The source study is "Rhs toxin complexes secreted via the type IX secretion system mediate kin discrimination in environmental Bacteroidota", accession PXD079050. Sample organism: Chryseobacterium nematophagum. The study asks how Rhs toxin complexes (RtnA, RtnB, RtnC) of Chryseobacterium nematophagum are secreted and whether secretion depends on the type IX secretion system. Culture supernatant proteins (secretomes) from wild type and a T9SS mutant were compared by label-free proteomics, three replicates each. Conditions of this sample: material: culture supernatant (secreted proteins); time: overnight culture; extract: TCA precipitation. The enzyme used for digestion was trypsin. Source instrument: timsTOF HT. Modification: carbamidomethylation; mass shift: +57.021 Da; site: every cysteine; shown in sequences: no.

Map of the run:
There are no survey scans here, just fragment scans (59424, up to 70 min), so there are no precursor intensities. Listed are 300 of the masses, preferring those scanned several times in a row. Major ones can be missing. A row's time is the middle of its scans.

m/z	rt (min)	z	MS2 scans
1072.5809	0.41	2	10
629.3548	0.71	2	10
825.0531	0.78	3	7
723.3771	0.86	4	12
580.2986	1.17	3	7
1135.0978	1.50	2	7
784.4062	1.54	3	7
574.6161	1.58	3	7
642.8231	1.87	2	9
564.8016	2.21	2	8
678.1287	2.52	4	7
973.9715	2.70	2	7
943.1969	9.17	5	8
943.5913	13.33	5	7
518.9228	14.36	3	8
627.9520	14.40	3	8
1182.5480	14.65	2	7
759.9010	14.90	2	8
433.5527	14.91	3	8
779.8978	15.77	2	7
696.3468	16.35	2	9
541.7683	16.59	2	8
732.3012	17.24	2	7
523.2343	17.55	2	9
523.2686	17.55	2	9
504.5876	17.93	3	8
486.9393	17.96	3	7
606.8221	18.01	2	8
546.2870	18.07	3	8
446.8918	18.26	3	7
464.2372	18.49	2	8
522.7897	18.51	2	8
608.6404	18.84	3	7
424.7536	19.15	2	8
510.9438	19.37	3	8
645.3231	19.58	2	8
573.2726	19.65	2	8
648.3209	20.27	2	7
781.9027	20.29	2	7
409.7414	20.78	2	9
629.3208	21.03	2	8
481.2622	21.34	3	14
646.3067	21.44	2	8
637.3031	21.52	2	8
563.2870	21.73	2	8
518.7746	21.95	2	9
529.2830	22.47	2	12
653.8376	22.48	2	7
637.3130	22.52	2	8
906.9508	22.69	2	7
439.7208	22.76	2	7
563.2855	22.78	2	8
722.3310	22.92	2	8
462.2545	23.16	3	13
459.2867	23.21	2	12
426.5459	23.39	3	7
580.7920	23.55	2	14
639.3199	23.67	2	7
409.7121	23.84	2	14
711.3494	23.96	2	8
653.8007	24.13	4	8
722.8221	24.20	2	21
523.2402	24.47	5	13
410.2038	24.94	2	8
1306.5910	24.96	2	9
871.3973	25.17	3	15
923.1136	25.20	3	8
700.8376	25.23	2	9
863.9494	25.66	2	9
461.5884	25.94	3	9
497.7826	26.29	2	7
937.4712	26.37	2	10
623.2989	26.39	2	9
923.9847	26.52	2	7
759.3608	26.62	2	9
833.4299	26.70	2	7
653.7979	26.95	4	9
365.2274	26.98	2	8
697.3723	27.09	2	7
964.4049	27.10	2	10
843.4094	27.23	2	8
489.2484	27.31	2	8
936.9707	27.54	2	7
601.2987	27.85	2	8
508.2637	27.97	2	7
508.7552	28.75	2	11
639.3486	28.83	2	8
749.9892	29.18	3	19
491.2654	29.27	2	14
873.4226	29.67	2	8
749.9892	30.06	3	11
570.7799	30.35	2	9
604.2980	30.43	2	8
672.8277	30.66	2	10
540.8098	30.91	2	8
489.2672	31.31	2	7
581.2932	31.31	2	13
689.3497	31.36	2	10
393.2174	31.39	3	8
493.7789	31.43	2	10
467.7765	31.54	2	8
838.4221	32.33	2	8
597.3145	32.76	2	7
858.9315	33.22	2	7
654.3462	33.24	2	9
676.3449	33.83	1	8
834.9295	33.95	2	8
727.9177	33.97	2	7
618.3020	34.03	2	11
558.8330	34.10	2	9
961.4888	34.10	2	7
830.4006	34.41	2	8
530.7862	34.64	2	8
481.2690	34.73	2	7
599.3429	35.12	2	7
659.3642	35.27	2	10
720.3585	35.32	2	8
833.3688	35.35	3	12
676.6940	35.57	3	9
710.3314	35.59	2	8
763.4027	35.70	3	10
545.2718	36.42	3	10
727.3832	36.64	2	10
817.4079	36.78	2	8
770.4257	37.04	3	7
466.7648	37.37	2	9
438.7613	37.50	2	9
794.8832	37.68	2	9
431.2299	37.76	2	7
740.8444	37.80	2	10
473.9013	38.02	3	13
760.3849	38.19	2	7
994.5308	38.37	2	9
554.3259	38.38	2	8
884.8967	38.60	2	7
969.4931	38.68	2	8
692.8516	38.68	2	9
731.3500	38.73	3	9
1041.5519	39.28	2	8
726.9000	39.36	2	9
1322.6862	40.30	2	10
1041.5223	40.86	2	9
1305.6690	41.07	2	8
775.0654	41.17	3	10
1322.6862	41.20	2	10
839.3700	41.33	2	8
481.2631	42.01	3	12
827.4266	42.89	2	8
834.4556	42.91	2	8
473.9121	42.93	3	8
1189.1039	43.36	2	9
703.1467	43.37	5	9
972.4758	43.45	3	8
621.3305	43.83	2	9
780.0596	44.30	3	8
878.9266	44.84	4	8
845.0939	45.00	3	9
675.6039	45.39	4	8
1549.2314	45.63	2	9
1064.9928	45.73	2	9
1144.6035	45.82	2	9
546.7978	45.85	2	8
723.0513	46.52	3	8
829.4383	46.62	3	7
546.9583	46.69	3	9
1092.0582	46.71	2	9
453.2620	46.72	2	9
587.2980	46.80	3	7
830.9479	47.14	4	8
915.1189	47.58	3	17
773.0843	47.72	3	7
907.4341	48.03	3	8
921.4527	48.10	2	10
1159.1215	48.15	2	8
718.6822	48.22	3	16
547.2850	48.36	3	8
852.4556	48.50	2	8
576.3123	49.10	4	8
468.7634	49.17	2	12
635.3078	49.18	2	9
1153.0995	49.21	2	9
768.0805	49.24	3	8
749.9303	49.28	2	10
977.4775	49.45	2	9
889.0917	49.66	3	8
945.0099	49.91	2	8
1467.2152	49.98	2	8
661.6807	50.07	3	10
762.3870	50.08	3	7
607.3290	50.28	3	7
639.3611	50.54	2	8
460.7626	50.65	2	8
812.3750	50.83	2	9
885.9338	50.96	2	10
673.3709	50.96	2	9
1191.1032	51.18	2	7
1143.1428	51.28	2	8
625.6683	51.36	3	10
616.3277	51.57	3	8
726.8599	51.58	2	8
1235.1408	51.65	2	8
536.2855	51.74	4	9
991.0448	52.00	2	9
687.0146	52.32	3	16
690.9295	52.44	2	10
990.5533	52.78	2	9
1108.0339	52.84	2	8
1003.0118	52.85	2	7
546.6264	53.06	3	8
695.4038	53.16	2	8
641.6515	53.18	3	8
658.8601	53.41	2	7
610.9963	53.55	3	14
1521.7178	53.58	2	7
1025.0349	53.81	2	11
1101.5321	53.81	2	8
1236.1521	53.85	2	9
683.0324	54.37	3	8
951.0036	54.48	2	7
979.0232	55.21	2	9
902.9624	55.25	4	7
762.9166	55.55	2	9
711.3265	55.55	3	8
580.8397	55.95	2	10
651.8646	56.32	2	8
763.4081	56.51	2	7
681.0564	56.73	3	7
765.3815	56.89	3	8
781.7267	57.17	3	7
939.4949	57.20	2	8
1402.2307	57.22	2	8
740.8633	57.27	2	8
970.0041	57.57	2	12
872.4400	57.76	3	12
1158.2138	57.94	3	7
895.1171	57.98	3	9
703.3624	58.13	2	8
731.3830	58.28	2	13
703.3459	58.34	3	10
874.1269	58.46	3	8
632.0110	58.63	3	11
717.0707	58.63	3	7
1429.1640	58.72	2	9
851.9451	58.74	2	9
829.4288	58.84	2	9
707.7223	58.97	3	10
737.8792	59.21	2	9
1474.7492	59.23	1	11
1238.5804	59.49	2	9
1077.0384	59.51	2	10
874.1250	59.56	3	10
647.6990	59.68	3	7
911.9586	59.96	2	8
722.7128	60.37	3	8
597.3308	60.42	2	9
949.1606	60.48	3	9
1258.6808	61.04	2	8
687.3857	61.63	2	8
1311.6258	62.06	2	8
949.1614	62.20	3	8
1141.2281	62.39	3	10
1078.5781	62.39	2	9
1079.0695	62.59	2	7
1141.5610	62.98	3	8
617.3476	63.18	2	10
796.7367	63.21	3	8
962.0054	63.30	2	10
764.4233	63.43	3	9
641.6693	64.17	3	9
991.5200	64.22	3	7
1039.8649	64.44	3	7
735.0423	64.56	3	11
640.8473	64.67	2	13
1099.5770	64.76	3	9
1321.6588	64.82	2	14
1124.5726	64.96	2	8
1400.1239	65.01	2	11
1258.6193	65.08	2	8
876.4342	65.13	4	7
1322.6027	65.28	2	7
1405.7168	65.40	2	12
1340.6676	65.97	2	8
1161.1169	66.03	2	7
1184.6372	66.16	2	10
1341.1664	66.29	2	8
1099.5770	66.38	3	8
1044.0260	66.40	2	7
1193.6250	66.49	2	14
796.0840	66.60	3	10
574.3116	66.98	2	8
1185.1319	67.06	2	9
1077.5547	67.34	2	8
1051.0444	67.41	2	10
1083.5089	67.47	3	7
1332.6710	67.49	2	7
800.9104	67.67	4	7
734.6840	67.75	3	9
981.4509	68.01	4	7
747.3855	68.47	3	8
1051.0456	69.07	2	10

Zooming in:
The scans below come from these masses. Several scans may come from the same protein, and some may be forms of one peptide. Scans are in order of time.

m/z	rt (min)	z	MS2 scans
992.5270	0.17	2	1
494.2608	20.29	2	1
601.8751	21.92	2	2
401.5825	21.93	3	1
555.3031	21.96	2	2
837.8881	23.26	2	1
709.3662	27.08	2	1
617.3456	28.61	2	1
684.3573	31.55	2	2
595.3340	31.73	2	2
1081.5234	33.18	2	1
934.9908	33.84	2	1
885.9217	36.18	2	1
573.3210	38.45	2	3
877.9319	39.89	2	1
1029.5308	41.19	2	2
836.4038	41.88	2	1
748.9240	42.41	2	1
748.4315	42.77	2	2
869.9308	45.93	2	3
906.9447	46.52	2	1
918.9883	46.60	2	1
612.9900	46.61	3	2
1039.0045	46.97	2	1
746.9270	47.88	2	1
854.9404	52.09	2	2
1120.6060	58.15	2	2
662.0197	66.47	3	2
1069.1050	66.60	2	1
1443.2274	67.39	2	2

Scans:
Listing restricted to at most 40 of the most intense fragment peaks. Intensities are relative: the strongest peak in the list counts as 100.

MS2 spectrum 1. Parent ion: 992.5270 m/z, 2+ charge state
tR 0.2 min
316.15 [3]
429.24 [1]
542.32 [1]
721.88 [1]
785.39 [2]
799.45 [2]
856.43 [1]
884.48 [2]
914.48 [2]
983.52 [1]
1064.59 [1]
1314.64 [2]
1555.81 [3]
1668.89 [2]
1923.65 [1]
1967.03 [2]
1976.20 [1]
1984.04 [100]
Likeliest peptide: SEVIIKEDLTAAAYAAYR
Conf.: very high, 99%
Also possible: n/a
Peak annotations: 1984.04 p | 1555.81 y14 | 316.15 b3 | 785.39 y7 | 799.45 b7 | 1314.64 y12 | 1668.89 y15 | 884.48 y16++ | 914.48 b8 | 721.88 y13++ | 856.43 y8 | 429.24 b4 | 542.32 b5 | 983.52 p-H2O++

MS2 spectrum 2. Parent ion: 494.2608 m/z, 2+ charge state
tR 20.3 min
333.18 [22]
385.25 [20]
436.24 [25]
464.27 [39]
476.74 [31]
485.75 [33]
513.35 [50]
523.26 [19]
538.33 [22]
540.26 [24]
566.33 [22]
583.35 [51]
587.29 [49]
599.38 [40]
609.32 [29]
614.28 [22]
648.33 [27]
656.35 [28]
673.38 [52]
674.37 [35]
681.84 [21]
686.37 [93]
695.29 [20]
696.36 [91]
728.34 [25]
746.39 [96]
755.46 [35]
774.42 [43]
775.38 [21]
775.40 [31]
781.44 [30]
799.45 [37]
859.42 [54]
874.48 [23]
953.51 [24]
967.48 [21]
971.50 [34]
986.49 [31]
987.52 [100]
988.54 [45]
Likeliest peptide: KYSYLADK
Conf.: moderate, 75%
Also possible: n/a
Peak annotations: 987.52 p | 696.36 y6 | 859.42 y7 | 485.75 p-NH3++ | 609.32 y5 | 333.18 y3

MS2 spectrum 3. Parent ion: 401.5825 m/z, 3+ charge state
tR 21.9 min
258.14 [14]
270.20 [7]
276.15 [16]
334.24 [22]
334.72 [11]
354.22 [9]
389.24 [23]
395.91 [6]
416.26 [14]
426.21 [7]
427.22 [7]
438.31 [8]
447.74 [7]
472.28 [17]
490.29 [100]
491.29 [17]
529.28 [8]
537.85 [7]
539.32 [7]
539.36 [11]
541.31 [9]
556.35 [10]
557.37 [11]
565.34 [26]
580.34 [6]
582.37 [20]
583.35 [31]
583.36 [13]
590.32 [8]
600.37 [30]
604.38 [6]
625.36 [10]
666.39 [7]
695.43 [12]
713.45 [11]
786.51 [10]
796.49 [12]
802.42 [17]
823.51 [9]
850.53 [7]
Likeliest peptide: KKLETITIEK
Conf.: high, 90%
Also possible: n/a
Peak annotations: 490.29 y4 | 583.35 b5-NH3 | 600.37 b5 | 389.24 y3 | 472.28 y4-H2O | 276.15 y2 | 258.14 y2-H2O | 796.49 b7-H2O | 713.45 b6 | 395.91 p-NH3+++

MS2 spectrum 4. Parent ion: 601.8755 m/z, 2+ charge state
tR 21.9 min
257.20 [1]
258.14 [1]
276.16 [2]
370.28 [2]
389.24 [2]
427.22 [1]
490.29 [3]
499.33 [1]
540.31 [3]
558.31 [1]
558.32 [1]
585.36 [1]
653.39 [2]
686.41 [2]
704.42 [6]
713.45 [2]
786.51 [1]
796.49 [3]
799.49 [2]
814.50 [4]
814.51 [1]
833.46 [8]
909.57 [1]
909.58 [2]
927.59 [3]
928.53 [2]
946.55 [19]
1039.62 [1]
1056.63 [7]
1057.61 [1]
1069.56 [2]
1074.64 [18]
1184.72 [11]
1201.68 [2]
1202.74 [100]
Same neutral mass as scan 3, at another charge and at about the same time. The peaks in common include scan 3's b6, y2, y3 and y4.
Likeliest peptide: KKLETITIEK
Conf.: very high, 99%
Also possible: n/a
Peak annotations: 1202.74 p | 946.55 y8 | 1074.64 y9 | 833.46 y7 | 1056.63 b9 | 704.42 y6 | 814.50 b7 | 927.59 b8 | 796.49 b7-H2O | 490.29 y4 | 713.45 b6 | 928.53 y8-H2O | 686.41 y6-H2O | 389.24 y3 | 370.28 b3 | 276.16 y2 | 909.58 b8-H2O | 258.14 y2-H2O | 585.36 y5-H2O | 499.33 b4 | 1039.62 b9-NH3 | 1057.61 y9-NH3 | 257.20 b2 | 786.51 a7

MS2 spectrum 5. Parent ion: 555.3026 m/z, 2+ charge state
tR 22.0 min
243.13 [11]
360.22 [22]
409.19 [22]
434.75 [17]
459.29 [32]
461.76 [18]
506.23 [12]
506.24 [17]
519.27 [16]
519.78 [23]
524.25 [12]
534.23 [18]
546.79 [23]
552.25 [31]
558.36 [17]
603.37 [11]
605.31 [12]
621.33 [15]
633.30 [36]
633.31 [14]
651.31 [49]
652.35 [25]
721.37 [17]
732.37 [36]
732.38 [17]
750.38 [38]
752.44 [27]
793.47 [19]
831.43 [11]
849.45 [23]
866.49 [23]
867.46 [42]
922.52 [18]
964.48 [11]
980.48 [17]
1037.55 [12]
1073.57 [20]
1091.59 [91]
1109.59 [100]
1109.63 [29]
Likeliest peptide: ELDGHVVVNK
Conf.: very high, 99%
Also possible: n/a
Peak annotations: 1109.59 p | 651.31 b6 | 867.46 y8 | 750.38 b7 | 732.37 b7-H2O | 633.30 b6-H2O | 459.29 y4 | 552.25 b5 | 752.44 y7 | 849.45 b8 | 546.79 p-NH3++ | 360.22 y3 | 534.23 b5-H2O | 558.36 y5 | 524.25 a5 | 243.13 b2 | 831.43 b8-H2O

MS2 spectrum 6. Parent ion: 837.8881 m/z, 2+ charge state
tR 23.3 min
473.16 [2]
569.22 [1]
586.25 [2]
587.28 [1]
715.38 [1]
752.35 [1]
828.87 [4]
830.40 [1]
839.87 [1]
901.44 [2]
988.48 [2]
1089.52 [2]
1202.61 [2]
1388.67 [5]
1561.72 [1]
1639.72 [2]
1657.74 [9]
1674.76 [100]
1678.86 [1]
Likeliest peptide: NGDGEITSADKYNYK
Conf.: very high, 99%
Also possible: n/a
Peak annotations: 1674.76 p | 1388.67 y12 | 828.87 p-H2O++ | 1202.61 y10 | 1089.52 y9 | 988.48 y8 | 473.16 b5 | 586.25 b6 | 901.44 y7 | 715.38 y5 | 569.22 b6-NH3 | 830.40 y6 | 752.35 y13++ | 587.28 y4

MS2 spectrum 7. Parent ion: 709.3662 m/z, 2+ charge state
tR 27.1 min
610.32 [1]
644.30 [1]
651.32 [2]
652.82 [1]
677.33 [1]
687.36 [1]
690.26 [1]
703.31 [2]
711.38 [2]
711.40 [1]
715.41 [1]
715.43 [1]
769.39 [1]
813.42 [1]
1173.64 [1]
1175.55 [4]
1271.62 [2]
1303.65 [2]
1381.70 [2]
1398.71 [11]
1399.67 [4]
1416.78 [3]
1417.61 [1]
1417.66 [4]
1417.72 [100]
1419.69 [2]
Likeliest peptide: unassigned

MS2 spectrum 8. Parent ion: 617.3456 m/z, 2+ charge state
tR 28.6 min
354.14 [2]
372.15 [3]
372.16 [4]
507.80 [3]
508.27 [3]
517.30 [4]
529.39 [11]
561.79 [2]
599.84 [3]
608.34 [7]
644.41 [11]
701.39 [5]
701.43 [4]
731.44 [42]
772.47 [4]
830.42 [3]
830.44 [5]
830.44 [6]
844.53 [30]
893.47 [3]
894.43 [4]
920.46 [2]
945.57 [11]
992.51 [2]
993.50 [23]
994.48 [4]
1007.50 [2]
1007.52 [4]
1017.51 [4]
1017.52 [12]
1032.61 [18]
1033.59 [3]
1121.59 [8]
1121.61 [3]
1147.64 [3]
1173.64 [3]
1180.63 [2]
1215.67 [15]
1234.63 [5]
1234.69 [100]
Likeliest peptide: SNSTISDLKLR
Conf.: very high, 99%
Also possible: n/a
Peak annotations: 731.44 y6 | 844.53 y7 | 1032.61 y9 | 945.57 y8 | 529.39 y4 | 644.41 y5 | 608.34 p-H2O++ | 372.16 b4-H2O | 507.80 y9-H2O++

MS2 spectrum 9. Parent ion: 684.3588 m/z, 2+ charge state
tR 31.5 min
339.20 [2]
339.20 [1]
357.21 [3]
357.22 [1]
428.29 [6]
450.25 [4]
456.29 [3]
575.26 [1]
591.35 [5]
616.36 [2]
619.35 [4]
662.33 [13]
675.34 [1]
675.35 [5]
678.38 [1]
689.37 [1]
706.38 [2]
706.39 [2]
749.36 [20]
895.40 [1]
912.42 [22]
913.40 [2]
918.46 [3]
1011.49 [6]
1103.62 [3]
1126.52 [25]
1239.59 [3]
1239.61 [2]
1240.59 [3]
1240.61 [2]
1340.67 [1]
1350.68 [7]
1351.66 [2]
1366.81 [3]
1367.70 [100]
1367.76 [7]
Likeliest peptide: KIDVYSPDQFR
Conf.: very high, 99%
Also possible: n/a
Peak annotations: 1367.70 p | 1126.52 y9 | 912.42 y7 | 749.36 y6 | 662.33 y5 | 1011.49 y8 | 428.29 a4 | 591.35 a5 | 675.35 p-H2O++ | 450.25 y3 | 619.35 b5 | 456.29 b4 | 357.21 b3 | 1240.59 y10 isotope | 1239.59 y10 | 918.46 b8 | 706.38 b6 | 895.40 y7-NH3 | 339.20 b3-H2O | 678.38 a6

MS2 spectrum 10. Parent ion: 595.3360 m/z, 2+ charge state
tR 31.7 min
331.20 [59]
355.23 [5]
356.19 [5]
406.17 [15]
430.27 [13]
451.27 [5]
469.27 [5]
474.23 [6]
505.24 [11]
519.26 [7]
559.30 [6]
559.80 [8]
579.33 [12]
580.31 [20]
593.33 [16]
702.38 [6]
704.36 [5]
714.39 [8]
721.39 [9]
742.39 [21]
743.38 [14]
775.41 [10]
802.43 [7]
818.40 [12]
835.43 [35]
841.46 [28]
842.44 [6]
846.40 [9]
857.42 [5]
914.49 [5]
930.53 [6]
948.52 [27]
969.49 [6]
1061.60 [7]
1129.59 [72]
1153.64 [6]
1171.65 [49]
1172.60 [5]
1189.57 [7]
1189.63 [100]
Likeliest peptide: QLINQYVPSK
Conf.: very high, 99%
Also possible: n/a
Peak annotations: 331.20 y3 | 835.43 y7 | 841.46 b7-H2O | 948.52 y8 | 742.39 b6-H2O | 580.31 b5-NH3 | 593.33 y5 | 406.17 int(NQY) | 743.38 b6-NH3 | 430.27 y4 | 579.33 b5-H2O | 818.40 y7-NH3 | 505.24 int(NQYV) | 721.39 y6 | 1061.60 y9 | 519.26 int(INQY) | 842.44 b7-NH3 | 469.27 b4 | 356.19 int(INQ) | 355.23 b3 | 704.36 y6-NH3 | 451.27 b4-H2O

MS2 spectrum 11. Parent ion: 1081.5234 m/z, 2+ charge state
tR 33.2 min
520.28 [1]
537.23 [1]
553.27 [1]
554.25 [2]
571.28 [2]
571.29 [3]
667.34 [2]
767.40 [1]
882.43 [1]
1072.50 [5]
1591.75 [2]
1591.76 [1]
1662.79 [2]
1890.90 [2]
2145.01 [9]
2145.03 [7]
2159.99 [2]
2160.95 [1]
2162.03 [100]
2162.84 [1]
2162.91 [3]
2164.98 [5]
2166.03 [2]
Likeliest peptide: GTINNAPVDFNNTHFSTANK
Conf.: high, 90%
Also possible: n/a
Peak annotations: 2162.03 p | 1072.50 p-H2O++ | 571.28 b6 | 1890.90 y17 | 554.25 b6-NH3 | 1591.75 y14 | 667.34 y6 | 1662.79 y15 | 553.27 b6-H2O | 520.28 y5 | 767.40 b8 | 882.43 b9

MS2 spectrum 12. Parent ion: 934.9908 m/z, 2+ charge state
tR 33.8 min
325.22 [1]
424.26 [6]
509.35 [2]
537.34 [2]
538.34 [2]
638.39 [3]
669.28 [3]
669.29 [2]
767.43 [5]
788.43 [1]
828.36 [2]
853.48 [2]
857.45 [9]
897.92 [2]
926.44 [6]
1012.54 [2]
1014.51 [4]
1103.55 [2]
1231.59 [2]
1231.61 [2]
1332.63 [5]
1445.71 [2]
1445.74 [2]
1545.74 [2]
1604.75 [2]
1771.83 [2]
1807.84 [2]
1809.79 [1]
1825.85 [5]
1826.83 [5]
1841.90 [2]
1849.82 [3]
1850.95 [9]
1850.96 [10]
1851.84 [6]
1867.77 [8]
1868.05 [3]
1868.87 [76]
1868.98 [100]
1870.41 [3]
Likeliest peptide: APGVVITQ[+0.9840]SGTPGNEATIR
Conf.: moderate, 75%
Also possible: n/a
Peak annotations: 1868.98 p | 857.45 y8 | 424.26 b5 | 1332.63 y13 | 767.43 b8 | 638.39 b7 | 1012.54 b11 | 509.35 a6 | 1445.71 y14 | 537.34 b6 | 1231.59 y12

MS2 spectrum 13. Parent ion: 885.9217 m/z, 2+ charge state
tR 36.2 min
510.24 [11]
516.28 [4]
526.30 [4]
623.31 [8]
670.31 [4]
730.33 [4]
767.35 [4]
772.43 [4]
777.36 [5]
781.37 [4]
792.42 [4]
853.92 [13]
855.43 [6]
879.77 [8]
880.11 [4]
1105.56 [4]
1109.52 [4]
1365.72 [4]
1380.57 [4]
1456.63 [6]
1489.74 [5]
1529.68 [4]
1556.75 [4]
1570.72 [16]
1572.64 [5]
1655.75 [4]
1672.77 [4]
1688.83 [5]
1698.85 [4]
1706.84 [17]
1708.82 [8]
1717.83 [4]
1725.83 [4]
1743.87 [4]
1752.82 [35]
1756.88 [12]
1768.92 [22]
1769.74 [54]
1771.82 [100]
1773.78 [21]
Likeliest peptide: LSLSNM[+15.9949]DNSGLLM[+15.9949]TSR
Conf.: high, 90%
Also possible: n/a
Peak annotations: 1570.72 y14 | 853.92 p-CH4SO++ | 510.24 y4 | 623.31 y5 | 777.36 b7 | 1109.52 y10

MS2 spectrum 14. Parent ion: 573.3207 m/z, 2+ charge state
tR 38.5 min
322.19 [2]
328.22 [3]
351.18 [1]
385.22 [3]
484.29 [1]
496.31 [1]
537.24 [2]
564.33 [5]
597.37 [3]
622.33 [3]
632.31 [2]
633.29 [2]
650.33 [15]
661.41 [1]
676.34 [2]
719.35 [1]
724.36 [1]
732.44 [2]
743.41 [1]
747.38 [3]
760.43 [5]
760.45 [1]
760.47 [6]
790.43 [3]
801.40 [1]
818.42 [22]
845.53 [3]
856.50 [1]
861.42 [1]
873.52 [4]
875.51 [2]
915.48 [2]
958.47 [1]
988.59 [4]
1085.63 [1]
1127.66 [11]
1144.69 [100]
Likeliest peptide: no peptide assigned

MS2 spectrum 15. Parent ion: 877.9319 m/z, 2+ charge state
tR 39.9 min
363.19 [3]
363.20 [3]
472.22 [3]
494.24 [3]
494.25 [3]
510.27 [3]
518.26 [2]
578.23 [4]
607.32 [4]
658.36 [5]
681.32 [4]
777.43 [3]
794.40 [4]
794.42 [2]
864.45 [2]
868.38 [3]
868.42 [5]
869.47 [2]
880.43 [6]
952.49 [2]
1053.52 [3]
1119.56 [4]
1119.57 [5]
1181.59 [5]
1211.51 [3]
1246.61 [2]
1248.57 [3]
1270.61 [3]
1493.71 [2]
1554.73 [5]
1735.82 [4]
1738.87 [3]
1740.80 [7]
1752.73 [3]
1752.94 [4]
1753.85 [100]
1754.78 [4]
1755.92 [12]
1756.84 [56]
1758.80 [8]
Likeliest peptide: LSLSNM[+15.9949]DNSGLLMTSR
Conf.: high, 90%
Also possible: n/a
Peak annotations: 1554.73 y14 | 607.32 y5 | 494.24 y4 | 363.20 y3 | 777.43 y7 | 864.45 y8 | 1493.71 b14

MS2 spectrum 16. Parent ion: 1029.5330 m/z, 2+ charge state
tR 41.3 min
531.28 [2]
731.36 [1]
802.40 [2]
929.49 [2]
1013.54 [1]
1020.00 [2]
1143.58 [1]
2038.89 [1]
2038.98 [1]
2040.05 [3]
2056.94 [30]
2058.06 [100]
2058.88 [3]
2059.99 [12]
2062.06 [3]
Likeliest peptide: unidentified

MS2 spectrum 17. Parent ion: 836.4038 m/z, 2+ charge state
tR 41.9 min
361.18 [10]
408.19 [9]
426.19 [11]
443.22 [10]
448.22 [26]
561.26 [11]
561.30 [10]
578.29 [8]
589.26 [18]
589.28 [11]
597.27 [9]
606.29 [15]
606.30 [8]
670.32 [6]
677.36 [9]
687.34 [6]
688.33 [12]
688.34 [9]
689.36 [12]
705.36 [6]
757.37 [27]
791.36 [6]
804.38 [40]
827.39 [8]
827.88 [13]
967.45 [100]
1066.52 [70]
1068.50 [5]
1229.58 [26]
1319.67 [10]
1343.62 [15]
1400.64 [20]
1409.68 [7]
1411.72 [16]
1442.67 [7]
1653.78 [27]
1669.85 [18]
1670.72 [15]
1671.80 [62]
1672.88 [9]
Likeliest peptide: ASLGNYVYDQISADR
Conf.: very high, 99%
Also possible: n/a
Peak annotations: 967.45 y8 | 1066.52 y9 | 1671.80 p | 804.38 y7 | 757.37 y13++ | 1229.58 y10 | 448.22 y4 | 1400.64 y12 | 589.26 b6-NH3 | 606.29 b6 | 1343.62 y11 | 827.88 p-NH3++ | 689.36 y6 | 688.33 b7-NH3 | 426.19 b5-NH3 | 443.22 b5 | 361.18 y3 | 561.30 y5 | 677.36 a7 | 827.39 p-H2O++ | 578.29 a6 | 687.34 b7-H2O | 705.36 b7

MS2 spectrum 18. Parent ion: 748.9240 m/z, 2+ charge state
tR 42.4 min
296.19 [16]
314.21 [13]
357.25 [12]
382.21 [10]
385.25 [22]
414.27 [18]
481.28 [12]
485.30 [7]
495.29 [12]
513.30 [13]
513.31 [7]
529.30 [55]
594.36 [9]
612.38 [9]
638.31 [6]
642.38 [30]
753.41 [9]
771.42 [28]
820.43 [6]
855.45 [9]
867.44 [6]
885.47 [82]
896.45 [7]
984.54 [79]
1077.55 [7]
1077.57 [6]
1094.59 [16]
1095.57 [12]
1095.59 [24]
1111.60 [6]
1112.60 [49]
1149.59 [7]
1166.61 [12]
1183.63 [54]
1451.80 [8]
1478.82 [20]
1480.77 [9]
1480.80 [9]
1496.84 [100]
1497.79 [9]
Likeliest peptide: LSIAQVNEIN[+0.9840]GLPK
Conf.: very high, 99%
Also possible: n/a
Peak annotations: 1496.84 p | 885.47 y8 | 984.54 y9 | 529.30 y5 | 1183.63 y11 | 1112.60 y10 | 642.38 y6 | 771.42 y7 | 385.25 b4 | 414.27 y4 | 296.19 b3-H2O | 1094.59 y10-H2O | 314.21 b3 | 513.30 b5 | 1166.61 y11-NH3 | 1095.57 y10-NH3 | 495.29 b5-H2O | 357.25 y3 | 612.38 b6 | 594.36 b6-H2O | 753.41 y7-H2O | 855.45 b8

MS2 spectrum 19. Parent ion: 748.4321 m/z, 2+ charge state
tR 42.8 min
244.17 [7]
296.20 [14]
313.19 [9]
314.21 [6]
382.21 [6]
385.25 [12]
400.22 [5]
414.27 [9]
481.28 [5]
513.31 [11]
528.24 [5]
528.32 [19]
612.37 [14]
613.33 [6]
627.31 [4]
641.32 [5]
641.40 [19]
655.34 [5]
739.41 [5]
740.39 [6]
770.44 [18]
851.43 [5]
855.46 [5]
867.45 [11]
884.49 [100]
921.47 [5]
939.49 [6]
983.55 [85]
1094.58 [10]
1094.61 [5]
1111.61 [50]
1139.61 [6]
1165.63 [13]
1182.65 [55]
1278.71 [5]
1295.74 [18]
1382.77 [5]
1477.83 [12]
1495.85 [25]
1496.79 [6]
Against scan 18, this peptide measures about 0.98 Da lighter. The peaks in common include scan 18's b3, b4, b5, b6, b8 and y4. Shifted by that mass: that scan's y5 to 528.32, y6 to 641.40, y7 to 770.44, y8 to 884.49, y9 to 983.55.
Likeliest peptide: LSIAQVNEINGLPK
Conf.: very high, 99%
Also possible: n/a
Peak annotations: 884.49 y8 | 983.55 y9 | 1182.65 y11 | 1111.61 y10 | 1495.85 p | 641.40 y6 | 528.32 y5 | 770.44 y7 | 1295.74 y12 | 612.37 b6 | 296.20 b3-H2O | 1165.63 y11-NH3 | 385.25 b4 | 867.45 y8-NH3 | 513.31 b5 | 1094.58 y10-NH3 | 313.19 int(IAQ) | 414.27 y4 | 244.17 y2 | 1139.61 b11 | 314.21 b3 | 382.21 int(NGLP) | 855.46 b8 | 1382.77 y13 | 400.22 int(SIAQ) | 1278.71 y12-NH3

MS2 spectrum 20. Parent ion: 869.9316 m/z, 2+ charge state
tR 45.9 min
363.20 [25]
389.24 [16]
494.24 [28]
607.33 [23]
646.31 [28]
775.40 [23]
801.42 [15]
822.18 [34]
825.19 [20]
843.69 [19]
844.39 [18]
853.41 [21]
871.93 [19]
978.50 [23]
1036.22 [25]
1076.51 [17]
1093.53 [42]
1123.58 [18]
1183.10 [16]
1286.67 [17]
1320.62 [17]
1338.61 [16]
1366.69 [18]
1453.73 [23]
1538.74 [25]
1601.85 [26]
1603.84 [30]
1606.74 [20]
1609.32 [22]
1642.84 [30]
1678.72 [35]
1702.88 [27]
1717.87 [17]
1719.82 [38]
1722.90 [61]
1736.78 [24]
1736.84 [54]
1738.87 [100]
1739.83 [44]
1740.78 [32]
Compared with scan 15, this peptide measures about 16.00 Da lighter. Recurring here: that scan's y3, y4 and y5. Moved by the same mass: that scan's y14 to 1538.74.
Likeliest peptide: LSLSNMDNSGLLMTSR
Conf.: high, 90%
Also possible: n/a
Peak annotations: 1093.53 y10 | 646.31 b6 | 494.24 y4 | 1538.74 y14 | 363.20 y3 | 607.33 y5 | 978.50 y9 | 1320.62 y12-H2O | 1076.51 y10-NH3 | 1338.61 y12

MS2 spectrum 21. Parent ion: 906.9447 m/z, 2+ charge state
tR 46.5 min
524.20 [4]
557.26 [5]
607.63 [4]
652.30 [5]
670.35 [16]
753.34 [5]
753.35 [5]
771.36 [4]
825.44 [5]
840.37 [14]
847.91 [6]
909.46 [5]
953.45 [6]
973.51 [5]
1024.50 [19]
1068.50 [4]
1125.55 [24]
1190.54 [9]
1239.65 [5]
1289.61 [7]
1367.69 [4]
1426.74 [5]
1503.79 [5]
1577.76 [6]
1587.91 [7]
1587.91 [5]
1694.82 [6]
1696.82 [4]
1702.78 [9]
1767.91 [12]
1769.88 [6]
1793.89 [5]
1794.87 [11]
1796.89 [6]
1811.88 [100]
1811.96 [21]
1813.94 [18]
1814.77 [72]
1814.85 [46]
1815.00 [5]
Likeliest peptide: TDLTGSITALSTEDFNK
Conf.: high, 90%
Also possible: n/a
Peak annotations: 1125.55 y10 | 1024.50 y9 | 670.35 b7-H2O | 840.37 y7 | 953.45 y8 | 847.91 y16-NH3++ | 1694.82 y16-NH3 | 753.34 y6 | 652.30 y5 | 557.26 b6-H2O | 973.51 b10

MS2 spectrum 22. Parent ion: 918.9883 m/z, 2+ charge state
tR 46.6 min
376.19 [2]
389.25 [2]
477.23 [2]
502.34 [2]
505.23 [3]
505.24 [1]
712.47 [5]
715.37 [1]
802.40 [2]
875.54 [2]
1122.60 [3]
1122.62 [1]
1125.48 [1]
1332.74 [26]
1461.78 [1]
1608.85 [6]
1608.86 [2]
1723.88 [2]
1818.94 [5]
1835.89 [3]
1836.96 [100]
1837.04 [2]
Likeliest peptide: LDFEPLSCYPIINKK
Conf.: very high, 99%
Also possible: n/a
Peak annotations: 1836.96 p | 1332.74 y11 | 1608.85 y13 | 712.47 y6 | 1122.60 y9 | 505.23 b4 | 875.54 y7 | 389.25 y3 | 376.19 b3 | 802.40 b7 | 477.23 a4 | 502.34 y4 | 1723.88 y14 | 715.37 b6 | 1461.78 y12

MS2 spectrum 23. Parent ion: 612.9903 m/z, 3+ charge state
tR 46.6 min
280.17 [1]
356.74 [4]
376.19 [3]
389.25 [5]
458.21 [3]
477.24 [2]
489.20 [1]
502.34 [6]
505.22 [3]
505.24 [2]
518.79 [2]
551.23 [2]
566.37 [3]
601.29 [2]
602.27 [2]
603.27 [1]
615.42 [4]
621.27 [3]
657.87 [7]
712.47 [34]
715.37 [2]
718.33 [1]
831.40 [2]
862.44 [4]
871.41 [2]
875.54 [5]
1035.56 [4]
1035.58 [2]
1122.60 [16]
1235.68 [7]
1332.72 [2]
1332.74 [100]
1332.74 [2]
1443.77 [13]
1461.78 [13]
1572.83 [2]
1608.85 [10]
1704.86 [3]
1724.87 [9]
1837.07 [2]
Same neutral mass as scan 22, at another charge and at about the same time. Shared peaks include scan 22's y3, y4, y6, y7, y9, y11, y12 and y13.
Likeliest peptide: LDFEPLSCYPIINKK
Conf.: very high, 99%
Also possible: n/a
Peak annotations: 1332.74 y11 | 712.47 y6 | 1122.60 y9 | 1461.78 y12 | 1443.77 y12-H2O | 1608.85 y13 | 1235.68 y10 | 657.87 y11-H2O++ | 502.34 y4 | 875.54 y7 | 389.25 y3 | 1035.56 y8 | 615.42 y5 | 862.44 y14++ | 356.74 y6++ | 621.27 int(PLSCY) | 458.21 int(PLSC) | 376.19 b3 | 505.22 b4 | 566.37 int(PIINK) | 715.37 b6 | 602.27 b5 | 477.24 a4 | 489.20 int(DFEP) | 718.33 int(PLSCYP)

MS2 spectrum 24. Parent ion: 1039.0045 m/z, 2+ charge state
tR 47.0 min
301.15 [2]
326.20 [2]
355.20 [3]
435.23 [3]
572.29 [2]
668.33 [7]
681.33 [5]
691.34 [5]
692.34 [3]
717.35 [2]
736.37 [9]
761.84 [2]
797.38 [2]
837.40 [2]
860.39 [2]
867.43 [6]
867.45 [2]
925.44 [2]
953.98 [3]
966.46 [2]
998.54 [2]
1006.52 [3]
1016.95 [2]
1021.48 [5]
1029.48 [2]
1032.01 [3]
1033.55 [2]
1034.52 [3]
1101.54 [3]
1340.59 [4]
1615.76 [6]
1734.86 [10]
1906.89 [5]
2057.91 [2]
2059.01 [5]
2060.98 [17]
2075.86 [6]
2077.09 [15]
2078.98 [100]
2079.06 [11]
Likeliest peptide: NLDPEVFNNGIDNSIYPR
Conf.: high, 90%
Also possible: n/a
Peak annotations: 1734.86 y15 | 668.33 b6 | 1034.52 y9 | 435.23 y3 | 797.38 b7-H2O | 925.44 y16++
Probably mixed in: ATQLNYASQYASVANYWK/2 at m/z 1039.51, with 301.15 b3 | 681.33 y5 | 691.34 b6 | 867.43 y7 | 1101.54 y9

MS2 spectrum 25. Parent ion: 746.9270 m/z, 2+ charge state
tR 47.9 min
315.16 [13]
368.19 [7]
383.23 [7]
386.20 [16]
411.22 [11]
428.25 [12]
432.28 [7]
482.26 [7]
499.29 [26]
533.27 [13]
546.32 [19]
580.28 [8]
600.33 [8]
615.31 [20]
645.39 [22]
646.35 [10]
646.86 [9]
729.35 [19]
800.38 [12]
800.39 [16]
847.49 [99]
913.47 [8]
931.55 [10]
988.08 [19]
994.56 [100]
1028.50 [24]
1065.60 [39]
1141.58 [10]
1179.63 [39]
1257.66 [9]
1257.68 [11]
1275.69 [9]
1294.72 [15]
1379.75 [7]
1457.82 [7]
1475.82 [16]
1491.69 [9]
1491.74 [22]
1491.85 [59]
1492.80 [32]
Likeliest peptide: ISLNAFTTVNTLAK
Conf.: very high, 99%
Also possible: n/a
Peak annotations: 994.56 y9 | 847.49 y8 | 1179.63 y11 | 1065.60 y10 | 499.29 b5 | 645.39 y6 | 546.32 y5 | 386.20 int(SLNA) | 315.16 int(SLN) | 428.25 b4 | 411.22 b4-NH3 | 1257.68 b12-H2O | 646.35 b6 | 646.86 y12++ | 1275.69 b12 | 482.26 b5-NH3 | 1379.75 y13 | 432.28 y4
Probably mixed in: FGFIDLANPQDQK/2 at m/z 746.88, with 580.28 b5 | 615.31 y5 | 729.35 y6 | 800.39 y7 | 913.47 y8 | 1028.50 y9 | 1141.58 y10

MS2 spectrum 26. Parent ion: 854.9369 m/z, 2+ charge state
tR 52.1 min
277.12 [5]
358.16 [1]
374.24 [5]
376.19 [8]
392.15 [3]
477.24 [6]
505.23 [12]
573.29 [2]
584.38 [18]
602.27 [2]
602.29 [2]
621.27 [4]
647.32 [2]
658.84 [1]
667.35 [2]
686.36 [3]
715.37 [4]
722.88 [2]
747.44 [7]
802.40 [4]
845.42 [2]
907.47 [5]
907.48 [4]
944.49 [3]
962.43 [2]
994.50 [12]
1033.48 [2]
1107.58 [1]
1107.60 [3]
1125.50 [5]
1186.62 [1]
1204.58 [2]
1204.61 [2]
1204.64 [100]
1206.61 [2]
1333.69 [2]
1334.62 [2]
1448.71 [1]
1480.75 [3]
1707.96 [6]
Against scan 23, this peptide measures about 128.09 Da lighter. Recurring here: scan 23's b3, b4, b5 and b6. Shifted by that mass: that scan's y4 to 374.24 (y3 here), y6 to 584.38 (y5 here), y7 to 747.44 (y6 here), y8 to 907.47 (y7 here), y9 to 994.50 (y8 here).
Likeliest peptide: LDFEPLSCYPIINK
Conf.: very high, 99%
Also possible: n/a
Peak annotations: 1204.64 y10 | 584.38 y5 | 994.50 y8 | 505.23 b4 | 376.19 b3 | 747.44 y6 | 477.24 a4 | 907.47 y7 | 1125.50 b9 | 277.12 int(FE) | 374.24 y3 | 715.37 b6 | 621.27 int(PLSCY) | 802.40 b7 | 1480.75 y12 | 392.15 int(DFE) | 667.35 y11++ | 602.27 b5 | 962.43 b8 | 1333.69 y11 | 1448.71 b12 | 1186.62 y10-H2O | 658.84 y11-NH3++ | 1107.58 y9

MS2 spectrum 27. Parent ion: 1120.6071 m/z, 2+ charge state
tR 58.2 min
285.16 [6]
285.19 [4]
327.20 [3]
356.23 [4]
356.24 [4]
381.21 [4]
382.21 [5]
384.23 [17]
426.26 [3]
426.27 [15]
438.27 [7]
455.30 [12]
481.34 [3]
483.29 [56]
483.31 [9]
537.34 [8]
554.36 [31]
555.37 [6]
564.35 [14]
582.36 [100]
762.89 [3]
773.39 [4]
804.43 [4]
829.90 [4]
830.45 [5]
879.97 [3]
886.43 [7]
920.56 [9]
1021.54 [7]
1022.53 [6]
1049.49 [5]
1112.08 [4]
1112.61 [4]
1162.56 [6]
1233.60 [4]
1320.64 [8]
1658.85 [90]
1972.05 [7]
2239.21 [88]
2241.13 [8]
Likeliest peptide: VVAGVGVPQLSAIYNVYEYAK
Conf.: very high, 99%
Also possible: n/a
Peak annotations: 582.36 b7 | 1658.85 y14 | 483.29 b6 | 554.36 a7 | 426.27 b5 | 564.35 b7-H2O | 455.30 a6 | 920.56 b10 | 1320.64 y11 | 438.27 int(VPQL) | 886.43 y7 | 1021.54 y19++ | 1162.56 y9 | 285.16 int(AGVG) | 1049.49 y8 | 382.21 int(GVPQ) | 381.21 y3 | 1233.60 y10 | 1112.08 p-NH3++ | 327.20 b4

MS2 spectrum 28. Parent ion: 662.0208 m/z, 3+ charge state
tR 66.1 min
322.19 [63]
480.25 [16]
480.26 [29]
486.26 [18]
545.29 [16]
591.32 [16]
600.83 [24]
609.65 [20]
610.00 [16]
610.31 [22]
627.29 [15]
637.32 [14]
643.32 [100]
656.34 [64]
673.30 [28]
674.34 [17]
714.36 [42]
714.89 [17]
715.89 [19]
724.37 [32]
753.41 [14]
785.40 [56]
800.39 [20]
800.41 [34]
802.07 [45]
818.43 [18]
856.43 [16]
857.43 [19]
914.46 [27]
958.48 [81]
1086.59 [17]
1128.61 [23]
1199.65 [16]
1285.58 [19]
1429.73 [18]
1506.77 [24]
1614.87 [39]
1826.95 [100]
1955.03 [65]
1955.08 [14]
Likeliest peptide: SEVIIKEDLTAAAYAAYR
Conf.: high, 90%
Also possible: n/a
Peak annotations: 643.32 y5 | 656.34 p-NH3+++ | 785.40 y7 | 714.36 y6 | 1128.61 b10 | 486.26 int(IKED) | 856.43 y8 | 591.32 b11-H2O++ | 1199.65 b11 | 480.25 y4

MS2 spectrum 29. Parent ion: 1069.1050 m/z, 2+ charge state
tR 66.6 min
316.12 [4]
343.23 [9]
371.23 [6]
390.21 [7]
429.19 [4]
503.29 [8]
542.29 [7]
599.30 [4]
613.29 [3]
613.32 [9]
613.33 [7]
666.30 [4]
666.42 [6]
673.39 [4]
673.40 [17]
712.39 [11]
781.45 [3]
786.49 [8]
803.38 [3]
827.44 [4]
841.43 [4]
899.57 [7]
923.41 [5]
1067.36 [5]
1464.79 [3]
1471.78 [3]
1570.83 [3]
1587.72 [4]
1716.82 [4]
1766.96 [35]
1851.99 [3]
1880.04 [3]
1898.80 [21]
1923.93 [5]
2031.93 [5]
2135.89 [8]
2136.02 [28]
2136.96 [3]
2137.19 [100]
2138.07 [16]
Likeliest peptide: ISGLPVVDDDNLLIGIITNR
Conf.: very high, 99%
Also possible: n/a
Peak annotations: 2137.19 p | 1766.96 y16 | 673.40 y6 | 343.23 a4 | 503.29 y4 | 786.49 y7 | 390.21 y3 | 899.57 y8 | 371.23 b4 | 666.42 b7 | 429.19 int(VVDD) | 1471.78 y13 | 1880.04 y17 | 1570.83 y14 | 781.45 b8 | 1464.79 b14

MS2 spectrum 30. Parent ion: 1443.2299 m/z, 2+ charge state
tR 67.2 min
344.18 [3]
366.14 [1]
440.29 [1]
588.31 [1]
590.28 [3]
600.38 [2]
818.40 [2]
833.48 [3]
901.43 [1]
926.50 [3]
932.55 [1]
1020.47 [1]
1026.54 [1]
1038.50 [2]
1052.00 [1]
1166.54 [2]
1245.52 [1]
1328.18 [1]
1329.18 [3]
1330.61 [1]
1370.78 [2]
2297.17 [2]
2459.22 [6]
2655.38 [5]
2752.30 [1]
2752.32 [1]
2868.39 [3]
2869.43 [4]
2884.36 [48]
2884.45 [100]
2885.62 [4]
Likeliest peptide: ETPVYIDGYQFSDPDILVYAEILPK
Conf.: high, 90%
Also possible: n/a
Peak annotations: 2459.22 y21 | 2655.38 y23 | 590.28 b5 | 833.48 y7 | 1166.54 b10 | 1038.50 b9 | 818.40 b7 | 1370.78 y12 | 932.55 y8 | 1328.18 y23++ | 1020.47 b9-H2O

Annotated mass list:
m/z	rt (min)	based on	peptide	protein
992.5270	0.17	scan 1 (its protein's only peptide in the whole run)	SEVIIKEDLTAAAYAAYR	ATPase (A0A3M7LEJ9) (rests on one peptide)
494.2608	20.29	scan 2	KYSYLADK (uncertain)	Molybdopterin-binding protein (A0A3M7LCN3), if the peptide is right
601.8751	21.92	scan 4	KKLETITIEK	Immunity MXAN-0049 protein domain-containing protein (A0A3M7LGF3)
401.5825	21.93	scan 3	KKLETITIEK	Immunity MXAN-0049 protein domain-containing protein (A0A3M7LGF3)
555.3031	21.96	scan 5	ELDGHVVVNK	SusC/RagA family TonB-linked outer membrane protein (A0A3M7LE51)
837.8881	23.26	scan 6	NGDGEITSADKYNYK	SusC/RagA family TonB-linked outer membrane protein (A0A3M7LE51)
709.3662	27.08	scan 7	unassigned	-
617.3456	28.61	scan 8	SNSTISDLKLR	SusC/RagA family TonB-linked outer membrane protein (A0A3M7LE51)
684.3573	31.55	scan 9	KIDVYSPDQFR	SusC/RagA family TonB-linked outer membrane protein (A0A3M7LE51)
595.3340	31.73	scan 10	QLINQYVPSK	SusC/RagA family TonB-linked outer membrane protein (A0A3M7LE51)
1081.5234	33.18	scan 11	GTINNAPVDFNNTHFSTANK	SusC/RagA family TonB-linked outer membrane protein (A0A3M7LE51)
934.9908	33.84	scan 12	APGVVITQ[+0.9840]SGTPGNEATIR (uncertain)	SusC/RagA family TonB-linked outer membrane protein (A0A3M7LE51), if the peptide is right
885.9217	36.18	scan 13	LSLSNM[+15.9949]DNSGLLM[+15.9949]TSR	SusC/RagA family TonB-linked outer membrane protein (A0A3M7LE51)
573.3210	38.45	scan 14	unassigned	-
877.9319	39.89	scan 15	LSLSNM[+15.9949]DNSGLLMTSR	SusC/RagA family TonB-linked outer membrane protein (A0A3M7LE51)
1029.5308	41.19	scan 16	unassigned	-
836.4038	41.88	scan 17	ASLGNYVYDQISADR	SusC/RagA family TonB-linked outer membrane protein (A0A3M7LE51)
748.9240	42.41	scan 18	LSIAQVNEIN[+0.9840]GLPK	Molybdopterin-binding protein (A0A3M7LCN3)
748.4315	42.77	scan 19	LSIAQVNEINGLPK	Molybdopterin-binding protein (A0A3M7LCN3)
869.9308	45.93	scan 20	LSLSNMDNSGLLMTSR	SusC/RagA family TonB-linked outer membrane protein (A0A3M7LE51)
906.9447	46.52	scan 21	TDLTGSITALSTEDFNK	SusC/RagA family TonB-linked outer membrane protein (A0A3M7LE51)
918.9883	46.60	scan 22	LDFEPLSCYPIINKK	Immunity MXAN-0049 protein domain-containing protein (A0A3M7LGF3)
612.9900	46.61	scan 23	LDFEPLSCYPIINKK	Immunity MXAN-0049 protein domain-containing protein (A0A3M7LGF3)
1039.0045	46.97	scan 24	NLDPEVFNNGIDNSIYPR	SusC/RagA family TonB-linked outer membrane protein (A0A3M7LE51)
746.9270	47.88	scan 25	ISLNAFTTVNTLAK	SusC/RagA family TonB-linked outer membrane protein (A0A3M7LE51)
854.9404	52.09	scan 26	LDFEPLSCYPIINK	Immunity MXAN-0049 protein domain-containing protein (A0A3M7LGF3)
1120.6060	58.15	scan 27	VVAGVGVPQLSAIYNVYEYAK	guaB
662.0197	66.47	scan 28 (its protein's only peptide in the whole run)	SEVIIKEDLTAAAYAAYR	ATPase (A0A3M7LEJ9) (rests on one peptide)
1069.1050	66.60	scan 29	ISGLPVVDDDNLLIGIITNR	guaB
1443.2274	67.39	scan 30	ETPVYIDGYQFSDPDILVYAEILPK	Molybdopterin-binding protein (A0A3M7LCN3)

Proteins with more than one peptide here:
- Scans 3, 4, 22, 23 and 26: 3 peptides of Immunity MXAN-0049 protein domain-containing protein (D1632_00150, A0A3M7LGF3). These scans cover residues 44-58 and 166-175 of its 239 residues.
- Scans 5, 6, 8, 9, 10, 11, 13, 15, 17, 20, 21, 24 and 25: 11 peptides of SusC/RagA family TonB-linked outer membrane protein (D1632_09145, A0A3M7LE51). These scans cover residues 31-47, 151-185, 225-240, 363-372, 516-526, 720-734, 762-776, 788-807 and 857-874 of its 886 residues. Scan 12 may belong here too.
- Scans 18, 19 and 30: 2 peptides of Molybdopterin-binding protein (D1632_09080, A0A3M7LCN3). These scans cover residues 88-126 of its 145 residues. Scan 2 may belong here too.
- Scans 27 and 29: 2 peptides of Inosine-5'-monophosphate dehydrogenase (guaB, A0A3M7TJC8). These scans cover residues 121-140 and 311-331 of its 486 residues.